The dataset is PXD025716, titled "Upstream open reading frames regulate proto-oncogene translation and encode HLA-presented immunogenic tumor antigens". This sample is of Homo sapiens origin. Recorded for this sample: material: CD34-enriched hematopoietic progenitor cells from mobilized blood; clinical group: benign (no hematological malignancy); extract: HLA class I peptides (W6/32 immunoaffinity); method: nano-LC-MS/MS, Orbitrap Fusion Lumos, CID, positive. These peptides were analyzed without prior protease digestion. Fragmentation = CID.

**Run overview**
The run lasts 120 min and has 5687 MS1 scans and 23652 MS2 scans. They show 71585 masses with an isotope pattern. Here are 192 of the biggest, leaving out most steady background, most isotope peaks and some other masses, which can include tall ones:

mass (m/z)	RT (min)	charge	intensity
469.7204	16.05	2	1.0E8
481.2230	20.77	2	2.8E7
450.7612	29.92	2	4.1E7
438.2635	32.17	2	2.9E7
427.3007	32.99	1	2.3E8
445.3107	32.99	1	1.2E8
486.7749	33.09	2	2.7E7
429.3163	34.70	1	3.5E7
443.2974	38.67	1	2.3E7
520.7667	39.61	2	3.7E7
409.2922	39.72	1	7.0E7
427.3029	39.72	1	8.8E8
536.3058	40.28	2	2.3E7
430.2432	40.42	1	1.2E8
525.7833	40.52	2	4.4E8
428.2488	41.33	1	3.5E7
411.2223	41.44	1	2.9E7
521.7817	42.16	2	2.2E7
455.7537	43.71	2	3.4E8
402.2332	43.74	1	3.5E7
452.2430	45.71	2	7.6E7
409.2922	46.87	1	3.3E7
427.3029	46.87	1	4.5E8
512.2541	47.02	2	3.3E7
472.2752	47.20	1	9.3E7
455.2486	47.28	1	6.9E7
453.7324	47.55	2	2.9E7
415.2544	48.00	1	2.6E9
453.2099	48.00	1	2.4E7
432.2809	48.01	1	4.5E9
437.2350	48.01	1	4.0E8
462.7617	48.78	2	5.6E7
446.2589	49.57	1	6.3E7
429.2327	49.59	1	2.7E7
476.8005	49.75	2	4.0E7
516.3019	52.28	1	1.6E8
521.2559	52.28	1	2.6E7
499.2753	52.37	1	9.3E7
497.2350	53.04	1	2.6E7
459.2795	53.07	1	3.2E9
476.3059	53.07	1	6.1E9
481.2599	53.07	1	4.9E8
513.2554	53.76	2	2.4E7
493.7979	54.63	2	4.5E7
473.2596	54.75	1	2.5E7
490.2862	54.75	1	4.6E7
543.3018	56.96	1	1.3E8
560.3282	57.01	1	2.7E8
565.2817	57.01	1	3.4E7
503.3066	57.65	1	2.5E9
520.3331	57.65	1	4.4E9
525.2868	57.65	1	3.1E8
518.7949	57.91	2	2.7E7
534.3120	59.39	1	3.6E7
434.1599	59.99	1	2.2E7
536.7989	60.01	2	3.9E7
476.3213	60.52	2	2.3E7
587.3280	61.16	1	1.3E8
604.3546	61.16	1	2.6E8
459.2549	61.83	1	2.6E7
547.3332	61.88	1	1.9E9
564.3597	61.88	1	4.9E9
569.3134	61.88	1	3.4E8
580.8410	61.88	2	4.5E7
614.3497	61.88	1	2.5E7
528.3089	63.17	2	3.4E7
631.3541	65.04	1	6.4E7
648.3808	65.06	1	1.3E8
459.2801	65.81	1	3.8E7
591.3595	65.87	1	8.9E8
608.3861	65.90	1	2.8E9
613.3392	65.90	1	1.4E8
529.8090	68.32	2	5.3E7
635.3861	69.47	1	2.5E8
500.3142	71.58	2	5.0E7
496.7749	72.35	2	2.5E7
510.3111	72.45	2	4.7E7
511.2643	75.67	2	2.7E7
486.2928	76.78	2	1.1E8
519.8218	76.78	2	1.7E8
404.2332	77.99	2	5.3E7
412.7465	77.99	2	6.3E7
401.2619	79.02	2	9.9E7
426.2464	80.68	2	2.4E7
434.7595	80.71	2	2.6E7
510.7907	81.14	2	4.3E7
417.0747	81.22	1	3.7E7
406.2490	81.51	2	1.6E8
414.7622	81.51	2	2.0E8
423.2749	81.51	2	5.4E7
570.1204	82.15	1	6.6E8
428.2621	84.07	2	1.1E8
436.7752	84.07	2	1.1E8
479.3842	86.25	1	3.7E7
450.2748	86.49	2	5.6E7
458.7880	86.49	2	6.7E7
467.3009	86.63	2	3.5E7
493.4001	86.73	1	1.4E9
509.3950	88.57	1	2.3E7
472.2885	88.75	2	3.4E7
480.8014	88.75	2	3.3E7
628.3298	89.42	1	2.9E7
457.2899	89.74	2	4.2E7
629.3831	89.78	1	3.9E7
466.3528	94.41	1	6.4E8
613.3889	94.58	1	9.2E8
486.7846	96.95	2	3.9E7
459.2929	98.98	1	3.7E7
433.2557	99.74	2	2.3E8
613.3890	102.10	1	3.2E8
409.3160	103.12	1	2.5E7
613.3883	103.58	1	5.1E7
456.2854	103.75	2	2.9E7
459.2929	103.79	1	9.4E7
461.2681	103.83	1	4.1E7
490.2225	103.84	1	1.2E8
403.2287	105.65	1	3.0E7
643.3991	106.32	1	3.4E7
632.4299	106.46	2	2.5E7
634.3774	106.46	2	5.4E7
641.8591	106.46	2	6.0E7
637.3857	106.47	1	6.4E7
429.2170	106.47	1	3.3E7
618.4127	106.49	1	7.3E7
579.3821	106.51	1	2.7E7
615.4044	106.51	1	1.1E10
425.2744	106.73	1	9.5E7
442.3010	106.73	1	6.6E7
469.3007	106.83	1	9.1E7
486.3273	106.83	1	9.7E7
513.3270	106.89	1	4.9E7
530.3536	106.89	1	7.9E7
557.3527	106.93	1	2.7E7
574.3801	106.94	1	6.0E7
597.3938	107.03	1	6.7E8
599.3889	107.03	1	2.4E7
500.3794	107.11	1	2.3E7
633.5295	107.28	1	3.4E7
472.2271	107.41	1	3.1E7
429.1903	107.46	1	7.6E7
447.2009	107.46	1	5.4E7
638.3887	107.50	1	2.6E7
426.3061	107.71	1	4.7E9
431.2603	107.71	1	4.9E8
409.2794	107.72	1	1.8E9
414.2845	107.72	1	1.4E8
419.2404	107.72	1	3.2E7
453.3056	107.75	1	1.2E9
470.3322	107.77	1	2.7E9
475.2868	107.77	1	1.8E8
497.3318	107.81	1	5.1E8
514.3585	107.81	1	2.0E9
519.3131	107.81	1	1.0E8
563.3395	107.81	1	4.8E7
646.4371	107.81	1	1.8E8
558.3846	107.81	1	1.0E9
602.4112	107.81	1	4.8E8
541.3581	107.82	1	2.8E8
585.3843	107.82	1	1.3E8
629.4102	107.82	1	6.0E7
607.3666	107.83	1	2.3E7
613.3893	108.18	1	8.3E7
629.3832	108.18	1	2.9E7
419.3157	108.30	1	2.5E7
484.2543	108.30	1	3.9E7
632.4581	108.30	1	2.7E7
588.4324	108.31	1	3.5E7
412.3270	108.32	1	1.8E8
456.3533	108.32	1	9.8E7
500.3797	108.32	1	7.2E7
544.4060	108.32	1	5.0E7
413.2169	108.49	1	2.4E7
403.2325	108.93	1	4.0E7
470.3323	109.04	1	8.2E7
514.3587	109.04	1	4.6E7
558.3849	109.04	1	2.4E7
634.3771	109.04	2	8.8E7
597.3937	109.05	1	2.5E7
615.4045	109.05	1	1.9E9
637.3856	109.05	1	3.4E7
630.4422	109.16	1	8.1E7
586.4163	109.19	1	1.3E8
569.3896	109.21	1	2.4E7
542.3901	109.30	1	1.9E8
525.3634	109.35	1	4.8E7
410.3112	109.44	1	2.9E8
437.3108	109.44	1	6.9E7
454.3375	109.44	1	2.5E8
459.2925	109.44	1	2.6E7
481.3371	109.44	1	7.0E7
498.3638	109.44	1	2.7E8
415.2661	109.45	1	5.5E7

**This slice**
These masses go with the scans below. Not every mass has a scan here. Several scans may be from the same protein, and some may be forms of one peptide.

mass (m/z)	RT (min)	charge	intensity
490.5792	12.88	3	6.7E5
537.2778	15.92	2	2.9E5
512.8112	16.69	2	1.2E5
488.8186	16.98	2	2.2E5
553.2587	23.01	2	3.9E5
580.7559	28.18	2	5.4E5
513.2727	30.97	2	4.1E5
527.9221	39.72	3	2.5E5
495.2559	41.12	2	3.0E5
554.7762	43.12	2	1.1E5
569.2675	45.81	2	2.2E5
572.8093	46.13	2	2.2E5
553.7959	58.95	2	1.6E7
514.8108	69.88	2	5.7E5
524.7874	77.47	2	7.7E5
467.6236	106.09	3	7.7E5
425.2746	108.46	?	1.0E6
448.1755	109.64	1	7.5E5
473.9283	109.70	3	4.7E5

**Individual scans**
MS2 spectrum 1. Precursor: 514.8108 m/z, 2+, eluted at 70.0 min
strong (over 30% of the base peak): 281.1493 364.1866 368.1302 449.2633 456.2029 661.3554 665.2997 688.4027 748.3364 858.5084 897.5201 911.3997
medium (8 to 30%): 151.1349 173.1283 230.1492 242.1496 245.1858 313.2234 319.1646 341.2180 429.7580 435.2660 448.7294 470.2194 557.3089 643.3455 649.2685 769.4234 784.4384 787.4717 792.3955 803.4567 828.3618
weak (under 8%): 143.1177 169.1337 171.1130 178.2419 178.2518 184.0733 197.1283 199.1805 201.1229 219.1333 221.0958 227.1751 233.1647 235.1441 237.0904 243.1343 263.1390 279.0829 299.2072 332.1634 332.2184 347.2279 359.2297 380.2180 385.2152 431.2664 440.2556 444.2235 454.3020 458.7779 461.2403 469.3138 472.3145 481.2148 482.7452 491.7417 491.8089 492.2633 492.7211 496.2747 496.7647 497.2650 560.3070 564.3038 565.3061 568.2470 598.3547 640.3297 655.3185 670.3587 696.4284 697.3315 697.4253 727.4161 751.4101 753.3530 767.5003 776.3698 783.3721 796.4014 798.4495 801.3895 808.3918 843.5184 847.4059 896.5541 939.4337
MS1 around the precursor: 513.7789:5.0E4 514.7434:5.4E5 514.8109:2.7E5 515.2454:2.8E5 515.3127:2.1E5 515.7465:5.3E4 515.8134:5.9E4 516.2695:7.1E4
Top candidate: GLAVKEWLL
Estimated confidence: near certain, 99%
Protein: Methylated-DNA--protein-cysteine methyltransferase (MGMT, P16455)
Fragment annotation: 143.1177: a2, 171.1130: b2, 227.1751: y2-H2O, 242.1496: b3, 245.1858: y2, 299.2072: internal AVK, 313.2234: a4, 341.2180: b4, 429.7580: y7^2, 431.2664: y3, 440.2556: b8-H2O^2, 444.2235: internal KEW, 449.2633: b8^2, 469.3138: b5, 557.3089: internal KEWL, 560.3070: y4, 598.3547: b6, 688.4027: y5, 784.4384: b7, 787.4717: y6, 858.5084: y7, 897.5201: b8
Probable co-eluting peptide: SLYPSIMM(+15.99)A (2+, m/z 514.74): 201.1229: b2, 237.0904: y2, 364.1866: b3, 368.1302: y3, 461.2403: b4, 481.2148: y4, 568.2470: y5, 661.3554: b6, 665.2997: y6, 792.3955: b7, 828.3618: y7, 939.4337: b8

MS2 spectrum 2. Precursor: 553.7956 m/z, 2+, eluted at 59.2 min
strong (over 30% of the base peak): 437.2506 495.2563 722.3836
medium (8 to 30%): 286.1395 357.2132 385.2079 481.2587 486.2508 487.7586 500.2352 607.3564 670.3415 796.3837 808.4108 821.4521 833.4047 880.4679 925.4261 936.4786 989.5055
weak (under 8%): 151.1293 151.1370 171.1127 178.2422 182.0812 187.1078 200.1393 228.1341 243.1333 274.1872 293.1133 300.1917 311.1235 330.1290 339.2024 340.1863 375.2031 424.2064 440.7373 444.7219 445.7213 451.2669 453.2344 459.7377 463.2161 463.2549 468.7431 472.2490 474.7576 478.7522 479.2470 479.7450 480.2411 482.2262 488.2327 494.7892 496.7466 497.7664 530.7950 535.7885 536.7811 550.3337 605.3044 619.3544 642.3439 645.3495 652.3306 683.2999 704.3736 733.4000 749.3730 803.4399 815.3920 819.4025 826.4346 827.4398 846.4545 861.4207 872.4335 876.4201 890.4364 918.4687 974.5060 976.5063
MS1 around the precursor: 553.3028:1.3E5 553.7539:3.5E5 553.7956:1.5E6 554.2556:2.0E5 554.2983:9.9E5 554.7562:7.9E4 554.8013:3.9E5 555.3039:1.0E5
Top candidate: GLDVDGIYRV
Estimated confidence: near certain, 99%
Protein: Rho GTPase-activating protein 9 (ARHGAP9, Q9BRR9) (or a close relative)
Fragment annotation: 171.1127: b2, 274.1872: y2, 286.1395: b3, 330.1290: internal DVD, 357.2132: a4, 385.2079: b4, 437.2506: y3, 459.7377: y8-H2O^2, 468.7431: y8^2, 482.2262: b5-H2O, 486.2508: b9-H2O^2, 495.2563: b9^2, 500.2352: b5, 550.3337: y4, 607.3564: y5, 642.3439: a7, 652.3306: b7-H2O, 670.3415: b7, 704.3736: y6-H2O, 722.3836: y6, 803.4399: y7-H2O, 815.3920: b8-H2O, 821.4521: y7, 833.4047: b8, 918.4687: y8-H2O, 936.4786: y8, 989.5055: b9

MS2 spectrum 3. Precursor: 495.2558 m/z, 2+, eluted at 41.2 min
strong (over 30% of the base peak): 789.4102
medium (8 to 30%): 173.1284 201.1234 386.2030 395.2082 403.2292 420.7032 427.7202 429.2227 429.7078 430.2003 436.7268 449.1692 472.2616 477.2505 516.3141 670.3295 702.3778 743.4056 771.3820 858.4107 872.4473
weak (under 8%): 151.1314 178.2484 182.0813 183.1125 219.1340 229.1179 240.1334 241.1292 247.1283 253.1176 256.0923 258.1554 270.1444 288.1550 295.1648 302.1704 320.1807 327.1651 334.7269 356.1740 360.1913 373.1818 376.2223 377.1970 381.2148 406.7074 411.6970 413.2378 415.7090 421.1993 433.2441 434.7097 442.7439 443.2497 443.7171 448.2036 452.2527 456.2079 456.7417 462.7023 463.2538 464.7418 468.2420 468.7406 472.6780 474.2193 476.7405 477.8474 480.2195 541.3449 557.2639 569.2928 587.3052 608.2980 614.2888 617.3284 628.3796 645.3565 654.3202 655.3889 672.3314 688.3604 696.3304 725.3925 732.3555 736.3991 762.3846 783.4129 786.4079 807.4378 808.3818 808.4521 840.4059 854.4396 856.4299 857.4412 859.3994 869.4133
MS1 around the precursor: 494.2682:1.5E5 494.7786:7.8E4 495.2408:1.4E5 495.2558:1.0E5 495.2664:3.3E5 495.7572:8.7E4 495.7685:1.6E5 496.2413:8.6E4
Top candidate: TRDPSGPFL
Estimated confidence: very likely, 90%
Protein: Selenocysteine-specific elongation factor (EEFSEC, P57772)
Fragment annotation: 241.1292: b2-NH3, 258.1554: b2, 356.1740: b7^2, 373.1818: b3, 376.2223: y3, 420.7032: b8-H2O^2, 421.1993: b8-NH3^2, 429.7078: b8^2, 433.2441: y4, 557.2639: b5, 614.2888: b6, 617.3284: y6, 732.3555: y7, 840.4059: b8-H2O, 858.4107: b8
Probable co-eluting peptide: SLSGELREV (2+, m/z 495.27): 201.1234: b2, 247.1283: y2, 288.1550: b3, 403.2292: y3, 474.2193: b5, 516.3141: y4, 587.3052: b6, 645.3565: y5, 702.3778: y6, 743.4056: b7, 789.4102: y7, 872.4473: b8

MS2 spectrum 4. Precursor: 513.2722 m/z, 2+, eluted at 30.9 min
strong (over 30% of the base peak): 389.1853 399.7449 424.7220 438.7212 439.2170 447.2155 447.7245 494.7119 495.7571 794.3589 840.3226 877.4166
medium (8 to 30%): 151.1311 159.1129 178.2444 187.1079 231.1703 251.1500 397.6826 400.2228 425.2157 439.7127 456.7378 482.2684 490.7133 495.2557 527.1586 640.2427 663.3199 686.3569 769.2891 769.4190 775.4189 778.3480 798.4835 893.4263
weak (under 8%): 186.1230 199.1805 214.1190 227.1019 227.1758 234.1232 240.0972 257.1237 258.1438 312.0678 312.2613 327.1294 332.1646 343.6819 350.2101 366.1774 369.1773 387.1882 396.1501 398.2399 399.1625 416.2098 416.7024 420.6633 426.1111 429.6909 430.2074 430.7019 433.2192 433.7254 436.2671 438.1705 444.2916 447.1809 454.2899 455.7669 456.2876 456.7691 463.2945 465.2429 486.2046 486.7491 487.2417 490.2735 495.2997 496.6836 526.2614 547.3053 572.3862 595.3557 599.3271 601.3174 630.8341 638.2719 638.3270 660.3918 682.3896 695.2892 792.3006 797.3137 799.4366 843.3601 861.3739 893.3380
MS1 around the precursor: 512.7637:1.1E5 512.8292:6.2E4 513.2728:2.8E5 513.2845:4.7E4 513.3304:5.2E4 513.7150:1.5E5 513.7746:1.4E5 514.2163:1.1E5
Top candidate: QQSSIHNVL
Estimated confidence: near certain, 99%
Protein: Tectonic-like complex member MKS1 (MKS1, Q9NXB0)
Fragment annotation: 231.1703: y2, 240.0972: b2-NH3, 257.1237: b2, 327.1294: b3-NH3, 332.1646: b6-H2O^2, 389.1853: b7-H2O^2, 425.2157: internal SSIH, 438.7212: b8-H2O^2, 447.7245: b8^2, 465.2429: y4-NH3, 482.2684: y4, 526.2614: b5-H2O, 595.3557: y5, 663.3199: b6-H2O, 682.3896: y6, 769.4190: y7, 778.3480: b7-NH3, 877.4166: b8-NH3

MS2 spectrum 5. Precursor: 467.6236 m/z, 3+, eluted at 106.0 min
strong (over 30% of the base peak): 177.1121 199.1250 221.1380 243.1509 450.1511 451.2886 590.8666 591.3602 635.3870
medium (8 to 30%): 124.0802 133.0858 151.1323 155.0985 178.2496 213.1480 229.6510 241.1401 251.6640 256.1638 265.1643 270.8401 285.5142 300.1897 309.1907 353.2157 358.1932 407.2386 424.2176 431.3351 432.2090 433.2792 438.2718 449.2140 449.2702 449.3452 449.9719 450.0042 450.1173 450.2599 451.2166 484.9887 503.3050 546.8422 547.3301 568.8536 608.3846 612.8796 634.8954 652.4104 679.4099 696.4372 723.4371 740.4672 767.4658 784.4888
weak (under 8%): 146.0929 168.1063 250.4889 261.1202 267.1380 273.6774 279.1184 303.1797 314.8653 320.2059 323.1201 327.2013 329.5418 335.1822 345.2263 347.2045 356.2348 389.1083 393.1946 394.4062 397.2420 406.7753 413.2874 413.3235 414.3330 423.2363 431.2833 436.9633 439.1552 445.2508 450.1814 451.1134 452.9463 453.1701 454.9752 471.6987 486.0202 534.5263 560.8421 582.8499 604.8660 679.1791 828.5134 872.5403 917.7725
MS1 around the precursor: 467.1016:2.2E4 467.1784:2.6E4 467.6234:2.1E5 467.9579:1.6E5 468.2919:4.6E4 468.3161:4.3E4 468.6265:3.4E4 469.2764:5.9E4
Top candidate: not identified

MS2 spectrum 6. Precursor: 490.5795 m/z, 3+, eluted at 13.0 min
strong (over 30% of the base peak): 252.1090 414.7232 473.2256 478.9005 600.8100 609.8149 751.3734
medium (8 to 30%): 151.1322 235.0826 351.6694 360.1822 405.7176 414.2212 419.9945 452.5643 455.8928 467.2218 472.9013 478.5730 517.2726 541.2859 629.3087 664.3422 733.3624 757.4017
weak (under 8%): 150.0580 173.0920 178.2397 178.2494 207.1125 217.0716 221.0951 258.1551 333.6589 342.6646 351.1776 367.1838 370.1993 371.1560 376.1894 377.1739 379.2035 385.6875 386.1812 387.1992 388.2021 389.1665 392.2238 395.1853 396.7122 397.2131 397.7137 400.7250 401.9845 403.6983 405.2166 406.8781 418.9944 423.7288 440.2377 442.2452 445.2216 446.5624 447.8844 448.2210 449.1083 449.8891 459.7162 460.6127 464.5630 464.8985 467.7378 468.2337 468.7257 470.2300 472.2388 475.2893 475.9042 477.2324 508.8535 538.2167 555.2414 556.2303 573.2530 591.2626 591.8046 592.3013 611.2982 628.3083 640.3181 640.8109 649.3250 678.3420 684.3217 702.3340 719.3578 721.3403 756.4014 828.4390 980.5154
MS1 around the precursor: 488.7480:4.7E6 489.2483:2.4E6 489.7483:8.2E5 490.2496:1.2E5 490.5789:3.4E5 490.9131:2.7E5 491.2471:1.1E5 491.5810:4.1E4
Top candidate: unidentified

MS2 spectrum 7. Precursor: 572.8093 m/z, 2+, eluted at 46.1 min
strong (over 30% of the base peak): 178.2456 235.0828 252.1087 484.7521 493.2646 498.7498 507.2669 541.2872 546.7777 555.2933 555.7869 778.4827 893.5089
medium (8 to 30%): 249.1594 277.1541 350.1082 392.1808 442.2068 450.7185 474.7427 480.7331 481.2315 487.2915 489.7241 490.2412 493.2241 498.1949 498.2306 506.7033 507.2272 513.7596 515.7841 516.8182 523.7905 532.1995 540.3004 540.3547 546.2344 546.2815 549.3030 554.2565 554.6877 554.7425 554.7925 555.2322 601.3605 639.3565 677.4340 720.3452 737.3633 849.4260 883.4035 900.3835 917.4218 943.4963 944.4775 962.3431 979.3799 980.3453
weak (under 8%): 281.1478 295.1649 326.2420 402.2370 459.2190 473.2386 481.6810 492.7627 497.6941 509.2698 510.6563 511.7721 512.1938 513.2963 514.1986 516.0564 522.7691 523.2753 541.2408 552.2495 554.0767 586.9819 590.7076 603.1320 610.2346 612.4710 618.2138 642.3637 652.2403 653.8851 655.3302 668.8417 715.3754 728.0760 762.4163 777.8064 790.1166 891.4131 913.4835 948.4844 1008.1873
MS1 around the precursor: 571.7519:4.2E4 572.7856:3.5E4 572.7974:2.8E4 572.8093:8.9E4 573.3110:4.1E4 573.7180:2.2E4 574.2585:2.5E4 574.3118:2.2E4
Top candidate: NHDTLRYLL
Estimated confidence: near certain, 99%
Protein: Rho GTPase-activating protein 9 (ARHGAP9, Q9BRR9)
Fragment annotation: 235.0828: b2-NH3, 252.1087: b2, 350.1082: b3-NH3, 442.2068: b7-NH3^2, 450.7185: b7^2, 498.7498: b8-NH3^2, 507.2669: b8^2, 515.7841: y8^2, 677.4340: y5, 720.3452: b6-NH3, 737.3633: b6, 778.4827: y6, 883.4035: b7-NH3, 893.5089: y7

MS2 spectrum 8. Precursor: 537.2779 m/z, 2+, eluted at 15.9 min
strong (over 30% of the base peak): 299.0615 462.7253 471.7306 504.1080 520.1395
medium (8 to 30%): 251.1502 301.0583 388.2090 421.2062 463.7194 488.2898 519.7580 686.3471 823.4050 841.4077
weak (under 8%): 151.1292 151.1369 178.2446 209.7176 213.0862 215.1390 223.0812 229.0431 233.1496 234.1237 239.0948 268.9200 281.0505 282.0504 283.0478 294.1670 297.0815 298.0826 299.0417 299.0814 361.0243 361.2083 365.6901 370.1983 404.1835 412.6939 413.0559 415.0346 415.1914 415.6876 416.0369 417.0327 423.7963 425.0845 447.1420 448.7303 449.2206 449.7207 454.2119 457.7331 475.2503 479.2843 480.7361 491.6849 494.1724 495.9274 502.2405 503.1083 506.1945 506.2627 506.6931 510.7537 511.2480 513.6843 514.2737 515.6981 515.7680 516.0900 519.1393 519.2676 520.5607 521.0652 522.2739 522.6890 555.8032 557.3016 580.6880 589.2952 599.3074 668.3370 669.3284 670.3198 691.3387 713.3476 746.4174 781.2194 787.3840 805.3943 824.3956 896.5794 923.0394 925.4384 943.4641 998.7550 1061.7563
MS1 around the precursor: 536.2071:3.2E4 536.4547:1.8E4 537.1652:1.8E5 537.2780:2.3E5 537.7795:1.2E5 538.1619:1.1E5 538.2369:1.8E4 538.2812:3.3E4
Top candidate: LHHPNNQTL
Estimated confidence: near certain, 99%
Protein: Nucleoporin Nup43 (NUP43, Q8NFH3)
Fragment annotation: 215.1390: y2-H2O, 233.1496: y2, 251.1502: b2, 361.2083: y3, 370.1983: b3-H2O, 388.2090: b3, 412.6939: b7-NH3^2, 421.2062: b7^2, 462.7253: b8-H2O^2, 471.7306: b8^2, 475.2503: y4, 480.7361: y8^2, 589.2952: y5, 599.3074: b5, 668.3370: y6-H2O, 686.3471: y6, 713.3476: b6, 805.3943: y7-H2O, 823.4050: y7, 841.4077: b7

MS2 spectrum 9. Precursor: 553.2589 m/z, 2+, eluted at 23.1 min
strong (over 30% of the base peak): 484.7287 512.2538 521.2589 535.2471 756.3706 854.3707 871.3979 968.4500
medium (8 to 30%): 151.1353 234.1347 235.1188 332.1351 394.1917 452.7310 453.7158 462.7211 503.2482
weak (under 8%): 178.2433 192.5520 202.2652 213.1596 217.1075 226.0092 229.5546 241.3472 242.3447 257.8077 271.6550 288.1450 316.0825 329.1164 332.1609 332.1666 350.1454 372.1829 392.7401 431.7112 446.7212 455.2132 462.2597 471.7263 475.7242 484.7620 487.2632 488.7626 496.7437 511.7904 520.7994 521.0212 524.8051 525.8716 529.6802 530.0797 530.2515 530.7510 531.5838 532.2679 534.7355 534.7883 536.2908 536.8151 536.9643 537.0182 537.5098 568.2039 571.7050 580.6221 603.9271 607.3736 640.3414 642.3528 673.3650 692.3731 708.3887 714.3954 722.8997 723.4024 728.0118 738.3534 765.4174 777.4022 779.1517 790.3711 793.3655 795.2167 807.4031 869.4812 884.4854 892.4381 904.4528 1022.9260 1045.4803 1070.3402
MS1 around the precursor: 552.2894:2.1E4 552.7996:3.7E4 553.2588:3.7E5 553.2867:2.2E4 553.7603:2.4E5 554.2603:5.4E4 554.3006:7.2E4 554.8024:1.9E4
Top candidate: HPDSRAIM(+15.99)Y
Estimated confidence: near certain, 99%
Protein: DNA mismatch repair protein Msh6 (MSH6, P52701)
Fragment annotation: 217.1075: b2-H2O, 235.1188: b2, 329.1164: y2, 332.1351: b3-H2O, 332.1609: internal AIM(+15.99), 350.1454: b3, 452.7310: y8-CH4SO^2, 453.7158: b8-H2O^2, 462.7211: b8^2, 475.7242: y8-H2O^2, 484.7287: y8^2, 521.2589: prec-CH4SO^2, 640.3414: internal PDSRAI, 692.3731: y6-CH4SO, 738.3534: y6-H2O, 756.3706: y6, 777.4022: b7, 807.4031: y7-CH4SO, 854.3707: y7-NH3, 871.3979: y7, 904.4528: y8-CH4SO, 968.4500: y8

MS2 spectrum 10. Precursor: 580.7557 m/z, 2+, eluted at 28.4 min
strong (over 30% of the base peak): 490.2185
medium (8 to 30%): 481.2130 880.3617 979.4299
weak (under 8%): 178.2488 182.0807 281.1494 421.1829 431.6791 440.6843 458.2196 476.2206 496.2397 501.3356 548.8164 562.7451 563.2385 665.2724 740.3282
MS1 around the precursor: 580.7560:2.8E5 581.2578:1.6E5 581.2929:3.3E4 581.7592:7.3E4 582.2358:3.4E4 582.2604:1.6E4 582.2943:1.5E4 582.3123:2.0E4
Top candidate: HPDAPM(+15.99)SQVY
Estimated confidence: very likely, 90%
Protein: Mortality factor 4-like protein 1 (MORF4L1, Q9UBU8) (or a close relative)
Fragment annotation: 182.0807: y1, 281.1494: y2, 421.1829: b4, 431.6791: b8-H2O^2, 440.6843: b8^2, 481.2130: b9-H2O^2, 490.2185: b9^2, 496.2397: y4, 665.2724: b6, 740.3282: y6, 880.3617: b8, 979.4299: b9

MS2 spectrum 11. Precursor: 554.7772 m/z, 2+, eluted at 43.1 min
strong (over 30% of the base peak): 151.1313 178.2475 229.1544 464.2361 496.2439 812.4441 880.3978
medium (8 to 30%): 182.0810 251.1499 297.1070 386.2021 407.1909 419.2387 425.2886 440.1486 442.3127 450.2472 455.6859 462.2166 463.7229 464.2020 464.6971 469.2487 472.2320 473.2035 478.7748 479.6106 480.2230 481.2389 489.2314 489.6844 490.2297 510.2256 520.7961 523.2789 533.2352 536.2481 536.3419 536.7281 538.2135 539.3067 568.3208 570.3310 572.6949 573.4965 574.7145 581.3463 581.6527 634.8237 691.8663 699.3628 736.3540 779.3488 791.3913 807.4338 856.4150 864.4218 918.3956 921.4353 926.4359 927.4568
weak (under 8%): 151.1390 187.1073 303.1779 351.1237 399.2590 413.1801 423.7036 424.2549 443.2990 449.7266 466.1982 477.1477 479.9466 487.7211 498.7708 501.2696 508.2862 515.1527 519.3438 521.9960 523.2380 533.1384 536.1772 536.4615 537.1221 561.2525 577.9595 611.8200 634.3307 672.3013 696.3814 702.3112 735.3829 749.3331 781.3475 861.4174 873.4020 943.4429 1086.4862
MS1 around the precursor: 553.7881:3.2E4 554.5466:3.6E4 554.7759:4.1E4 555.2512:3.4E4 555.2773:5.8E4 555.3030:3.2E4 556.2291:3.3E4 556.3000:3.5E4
Top candidate: TPNRVMLDY
Estimated confidence: very likely, 90%
Protein: Protein bicaudal D homolog 2 (BICD2, Q8TD16) (or a close relative)
Fragment annotation: 182.0810: y1, 297.1070: y2, 464.2361: b8^2, 469.2487: b4, 568.3208: b5, 699.3628: b6, 812.4441: b7, 927.4568: b8

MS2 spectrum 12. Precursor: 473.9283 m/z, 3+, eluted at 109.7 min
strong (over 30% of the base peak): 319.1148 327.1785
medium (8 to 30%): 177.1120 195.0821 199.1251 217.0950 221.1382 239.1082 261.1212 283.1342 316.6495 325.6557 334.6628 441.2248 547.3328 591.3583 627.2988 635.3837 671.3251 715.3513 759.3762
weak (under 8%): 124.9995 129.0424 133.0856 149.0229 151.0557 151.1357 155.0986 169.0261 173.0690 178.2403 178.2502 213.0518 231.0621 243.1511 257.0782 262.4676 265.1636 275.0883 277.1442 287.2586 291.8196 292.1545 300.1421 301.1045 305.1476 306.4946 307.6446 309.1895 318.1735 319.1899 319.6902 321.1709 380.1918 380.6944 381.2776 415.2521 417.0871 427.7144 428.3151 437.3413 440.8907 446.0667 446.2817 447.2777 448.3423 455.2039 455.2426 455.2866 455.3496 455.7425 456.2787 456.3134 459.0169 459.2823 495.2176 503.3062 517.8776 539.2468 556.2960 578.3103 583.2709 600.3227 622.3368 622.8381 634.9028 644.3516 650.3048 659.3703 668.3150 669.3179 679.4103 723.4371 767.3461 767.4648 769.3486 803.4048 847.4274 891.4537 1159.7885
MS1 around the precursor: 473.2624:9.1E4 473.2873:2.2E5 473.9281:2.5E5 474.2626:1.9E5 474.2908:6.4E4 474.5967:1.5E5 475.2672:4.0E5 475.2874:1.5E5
Top candidate: no reliable match

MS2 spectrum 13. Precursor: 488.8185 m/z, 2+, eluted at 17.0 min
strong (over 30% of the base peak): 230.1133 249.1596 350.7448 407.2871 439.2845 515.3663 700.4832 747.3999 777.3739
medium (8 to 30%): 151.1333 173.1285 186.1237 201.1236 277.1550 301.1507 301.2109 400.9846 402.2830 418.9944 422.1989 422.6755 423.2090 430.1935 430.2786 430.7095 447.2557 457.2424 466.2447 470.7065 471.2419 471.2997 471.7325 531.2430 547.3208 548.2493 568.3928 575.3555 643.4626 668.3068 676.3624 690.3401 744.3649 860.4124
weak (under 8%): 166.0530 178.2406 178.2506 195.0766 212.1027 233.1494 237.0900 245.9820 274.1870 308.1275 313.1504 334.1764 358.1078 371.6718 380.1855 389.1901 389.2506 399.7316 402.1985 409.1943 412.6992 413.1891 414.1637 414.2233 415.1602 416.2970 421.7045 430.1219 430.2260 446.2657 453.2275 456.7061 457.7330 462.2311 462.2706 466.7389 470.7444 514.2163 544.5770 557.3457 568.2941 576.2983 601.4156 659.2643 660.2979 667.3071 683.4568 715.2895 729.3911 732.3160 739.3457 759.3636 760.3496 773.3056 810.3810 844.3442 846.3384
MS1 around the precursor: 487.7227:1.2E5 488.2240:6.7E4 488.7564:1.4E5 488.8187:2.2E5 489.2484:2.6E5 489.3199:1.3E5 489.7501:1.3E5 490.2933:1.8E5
Top candidate: YLGKIKRV
Estimated confidence: near certain, 99%
Protein: PHD finger protein 19 (PHF19, Q5T6S3)
Fragment annotation: 249.1596: a2, 274.1870: y2, 277.1550: b2, 334.1764: b3, 350.7448: y6^2, 402.2830: y3, 407.2871: y7^2, 430.2786: b7^2, 462.2706: b4, 515.3663: y4, 557.3457: b5-H2O, 575.3555: b5, 643.4626: y5, 683.4568: y6-NH3, 700.4832: y6
Probable co-eluting peptide: SLSNESNKV (2+, m/z 489.25): 201.1236: b2, 402.1985: b4, 447.2557: y4, 531.2430: b5, 576.2983: y5, 690.3401: y6, 732.3160: b7, 777.3739: y7, 860.4124: b8

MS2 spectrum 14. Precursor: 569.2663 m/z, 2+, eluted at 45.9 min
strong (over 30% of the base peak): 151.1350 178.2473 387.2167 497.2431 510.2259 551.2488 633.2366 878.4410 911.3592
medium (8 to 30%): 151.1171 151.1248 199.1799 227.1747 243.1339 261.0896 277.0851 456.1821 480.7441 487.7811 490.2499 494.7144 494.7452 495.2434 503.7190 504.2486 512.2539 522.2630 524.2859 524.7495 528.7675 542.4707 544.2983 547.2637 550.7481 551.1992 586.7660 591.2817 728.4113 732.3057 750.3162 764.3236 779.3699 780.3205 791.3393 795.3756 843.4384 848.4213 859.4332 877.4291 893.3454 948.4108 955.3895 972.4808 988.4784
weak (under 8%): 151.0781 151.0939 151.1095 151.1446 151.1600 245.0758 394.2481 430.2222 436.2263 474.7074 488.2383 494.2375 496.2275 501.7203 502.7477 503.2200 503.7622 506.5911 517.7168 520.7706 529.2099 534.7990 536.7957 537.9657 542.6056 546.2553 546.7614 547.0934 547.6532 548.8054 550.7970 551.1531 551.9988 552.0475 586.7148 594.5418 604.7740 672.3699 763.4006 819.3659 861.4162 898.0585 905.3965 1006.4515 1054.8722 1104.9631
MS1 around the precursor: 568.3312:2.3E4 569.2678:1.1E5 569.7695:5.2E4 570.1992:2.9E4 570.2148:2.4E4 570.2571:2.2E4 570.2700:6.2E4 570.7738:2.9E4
Top candidate: LLMDRVDEM(+15.99)
Estimated confidence: likely, 65%
Next best: LLM(+15.99)DRVDEM (long shot, 30%)
Protein: Eukaryotic translation initiation factor 3 subunit H (EIF3H, O15372)
Fragment annotation, assuming the first: 199.1799: a2, 227.1747: b2, 277.0851: y2-H2O, 456.1821: y7^2, 503.7190: y8-H2O^2, 728.4113: b6, 780.3205: y6, 843.4384: b7, 893.3454: y7-H2O, 911.3592: y7, 972.4808: b8

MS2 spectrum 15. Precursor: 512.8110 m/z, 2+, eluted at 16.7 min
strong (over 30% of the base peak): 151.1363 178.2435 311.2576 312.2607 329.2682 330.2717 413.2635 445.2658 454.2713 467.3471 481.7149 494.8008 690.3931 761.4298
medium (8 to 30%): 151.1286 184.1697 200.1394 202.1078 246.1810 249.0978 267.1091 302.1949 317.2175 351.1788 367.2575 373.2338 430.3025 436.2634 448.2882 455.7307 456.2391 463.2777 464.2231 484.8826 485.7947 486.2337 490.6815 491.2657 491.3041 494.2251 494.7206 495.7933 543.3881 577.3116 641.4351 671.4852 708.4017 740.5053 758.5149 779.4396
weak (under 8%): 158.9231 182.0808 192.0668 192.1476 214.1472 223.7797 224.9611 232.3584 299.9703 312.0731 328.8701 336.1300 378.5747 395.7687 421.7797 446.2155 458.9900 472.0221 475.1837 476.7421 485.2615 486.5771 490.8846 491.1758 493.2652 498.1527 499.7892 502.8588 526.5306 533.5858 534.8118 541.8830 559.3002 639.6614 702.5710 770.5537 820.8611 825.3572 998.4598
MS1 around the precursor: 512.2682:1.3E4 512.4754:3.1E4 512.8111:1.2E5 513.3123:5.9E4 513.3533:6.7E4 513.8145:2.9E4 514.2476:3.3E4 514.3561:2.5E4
Top candidate: EHSKLIAKV
Estimated confidence: near certain, 99%
Protein: SWI/SNF-related matrix-associated actin-dependent regulator of chromatin subfamily A-like protein 1 (SMARCAL1, Q9NZC9)
Fragment annotation: 246.1810: y2, 249.0978: b2-H2O, 267.1091: b2, 317.2175: y3, 336.1300: b3-H2O, 430.3025: y4, 445.2658: b8-H2O^2, 448.2882: y8^2, 454.2713: b8^2, 464.2231: b4-H2O, 543.3881: y5, 577.3116: b5-H2O, 671.4852: y6, 690.3931: b6-H2O, 708.4017: b6, 740.5053: y7-H2O, 758.5149: y7, 761.4298: b7-H2O, 779.4396: b7

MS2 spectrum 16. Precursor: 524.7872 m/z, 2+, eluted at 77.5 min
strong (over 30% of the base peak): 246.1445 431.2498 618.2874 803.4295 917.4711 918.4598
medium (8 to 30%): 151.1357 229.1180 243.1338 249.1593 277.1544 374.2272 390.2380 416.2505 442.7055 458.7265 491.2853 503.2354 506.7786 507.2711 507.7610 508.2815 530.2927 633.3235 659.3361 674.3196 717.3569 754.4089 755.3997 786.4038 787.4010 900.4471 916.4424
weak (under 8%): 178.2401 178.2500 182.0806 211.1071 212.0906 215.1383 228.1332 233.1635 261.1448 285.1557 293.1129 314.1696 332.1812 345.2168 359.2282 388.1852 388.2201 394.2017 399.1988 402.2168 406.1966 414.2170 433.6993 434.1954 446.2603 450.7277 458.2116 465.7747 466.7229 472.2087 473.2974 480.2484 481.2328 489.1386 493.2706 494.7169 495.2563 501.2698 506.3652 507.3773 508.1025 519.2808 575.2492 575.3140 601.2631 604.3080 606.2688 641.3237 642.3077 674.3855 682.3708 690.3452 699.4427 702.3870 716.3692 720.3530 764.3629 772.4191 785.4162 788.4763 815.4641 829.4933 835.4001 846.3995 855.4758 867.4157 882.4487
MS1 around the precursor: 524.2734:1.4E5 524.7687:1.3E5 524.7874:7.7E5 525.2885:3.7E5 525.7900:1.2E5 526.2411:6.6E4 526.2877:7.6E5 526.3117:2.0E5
Top candidate: YLLENGLNL
Estimated confidence: near certain, 99%
Protein: Protein transport protein Sec24C (SEC24C, P53992)
Fragment annotation: 215.1383: internal LE-CO, 228.1332: y2-H2O, 229.1180: y2-NH3, 243.1338: internal LE, 246.1445: y2, 249.1593: a2, 277.1544: b2, 285.1557: internal NGL, 359.2282: y3, 390.2380: b3, 399.1988: internal NGLN, 416.2505: y4, 491.2853: a4, 501.2698: b4-H2O, 519.2808: b4, 530.2927: y5, 633.3235: b5, 641.3237: y6-H2O, 642.3077: y6-NH3, 659.3361: y6, 690.3452: b6, 754.4089: y7-H2O, 755.3997: y7-NH3, 772.4191: y7, 785.4162: b7-H2O, 786.4038: b7-NH3, 803.4295: b7, 900.4471: b8-NH3, 917.4711: b8

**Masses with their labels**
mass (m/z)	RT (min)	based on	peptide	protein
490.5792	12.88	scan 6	no label	-
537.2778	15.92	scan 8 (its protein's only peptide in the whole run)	LHHPNNQTL	NUP43 (rests on one peptide)
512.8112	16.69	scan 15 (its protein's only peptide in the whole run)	EHSKLIAKV	SMARCAL1 (rests on one peptide)
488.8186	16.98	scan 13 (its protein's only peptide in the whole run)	YLGKIKRV	PHF19 (rests on one peptide)
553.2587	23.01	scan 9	HPDSRAIM(+15.99)Y	MSH6
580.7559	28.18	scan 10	HPDAPM(+15.99)SQVY	MORF4L1 (or a close relative)
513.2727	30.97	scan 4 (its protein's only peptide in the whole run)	QQSSIHNVL	MKS1 (rests on one peptide)
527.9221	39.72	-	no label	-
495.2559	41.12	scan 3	TRDPSGPFL	EEFSEC
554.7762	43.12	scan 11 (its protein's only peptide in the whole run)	TPNRVMLDY	BICD2 (or a close relative) (rests on one peptide)
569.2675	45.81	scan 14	LLMDRVDEM(+15.99) (site uncertain)	EIF3H
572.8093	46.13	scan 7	NHDTLRYLL	ARHGAP9
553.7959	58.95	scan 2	GLDVDGIYRV	ARHGAP9 (or a close relative)
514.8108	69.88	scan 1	GLAVKEWLL	MGMT
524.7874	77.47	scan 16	YLLENGLNL	SEC24C
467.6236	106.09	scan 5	no label	-
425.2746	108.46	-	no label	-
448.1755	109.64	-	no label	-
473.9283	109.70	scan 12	no label	-

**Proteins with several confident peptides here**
- Scans 2 and 7: 2 peptides of Rho GTPase-activating protein 9 (ARHGAP9, Q9BRR9). These scans cover residues 570-579 and 681-689 of its 750 residues. 1 of the peptides could also come from a close relative.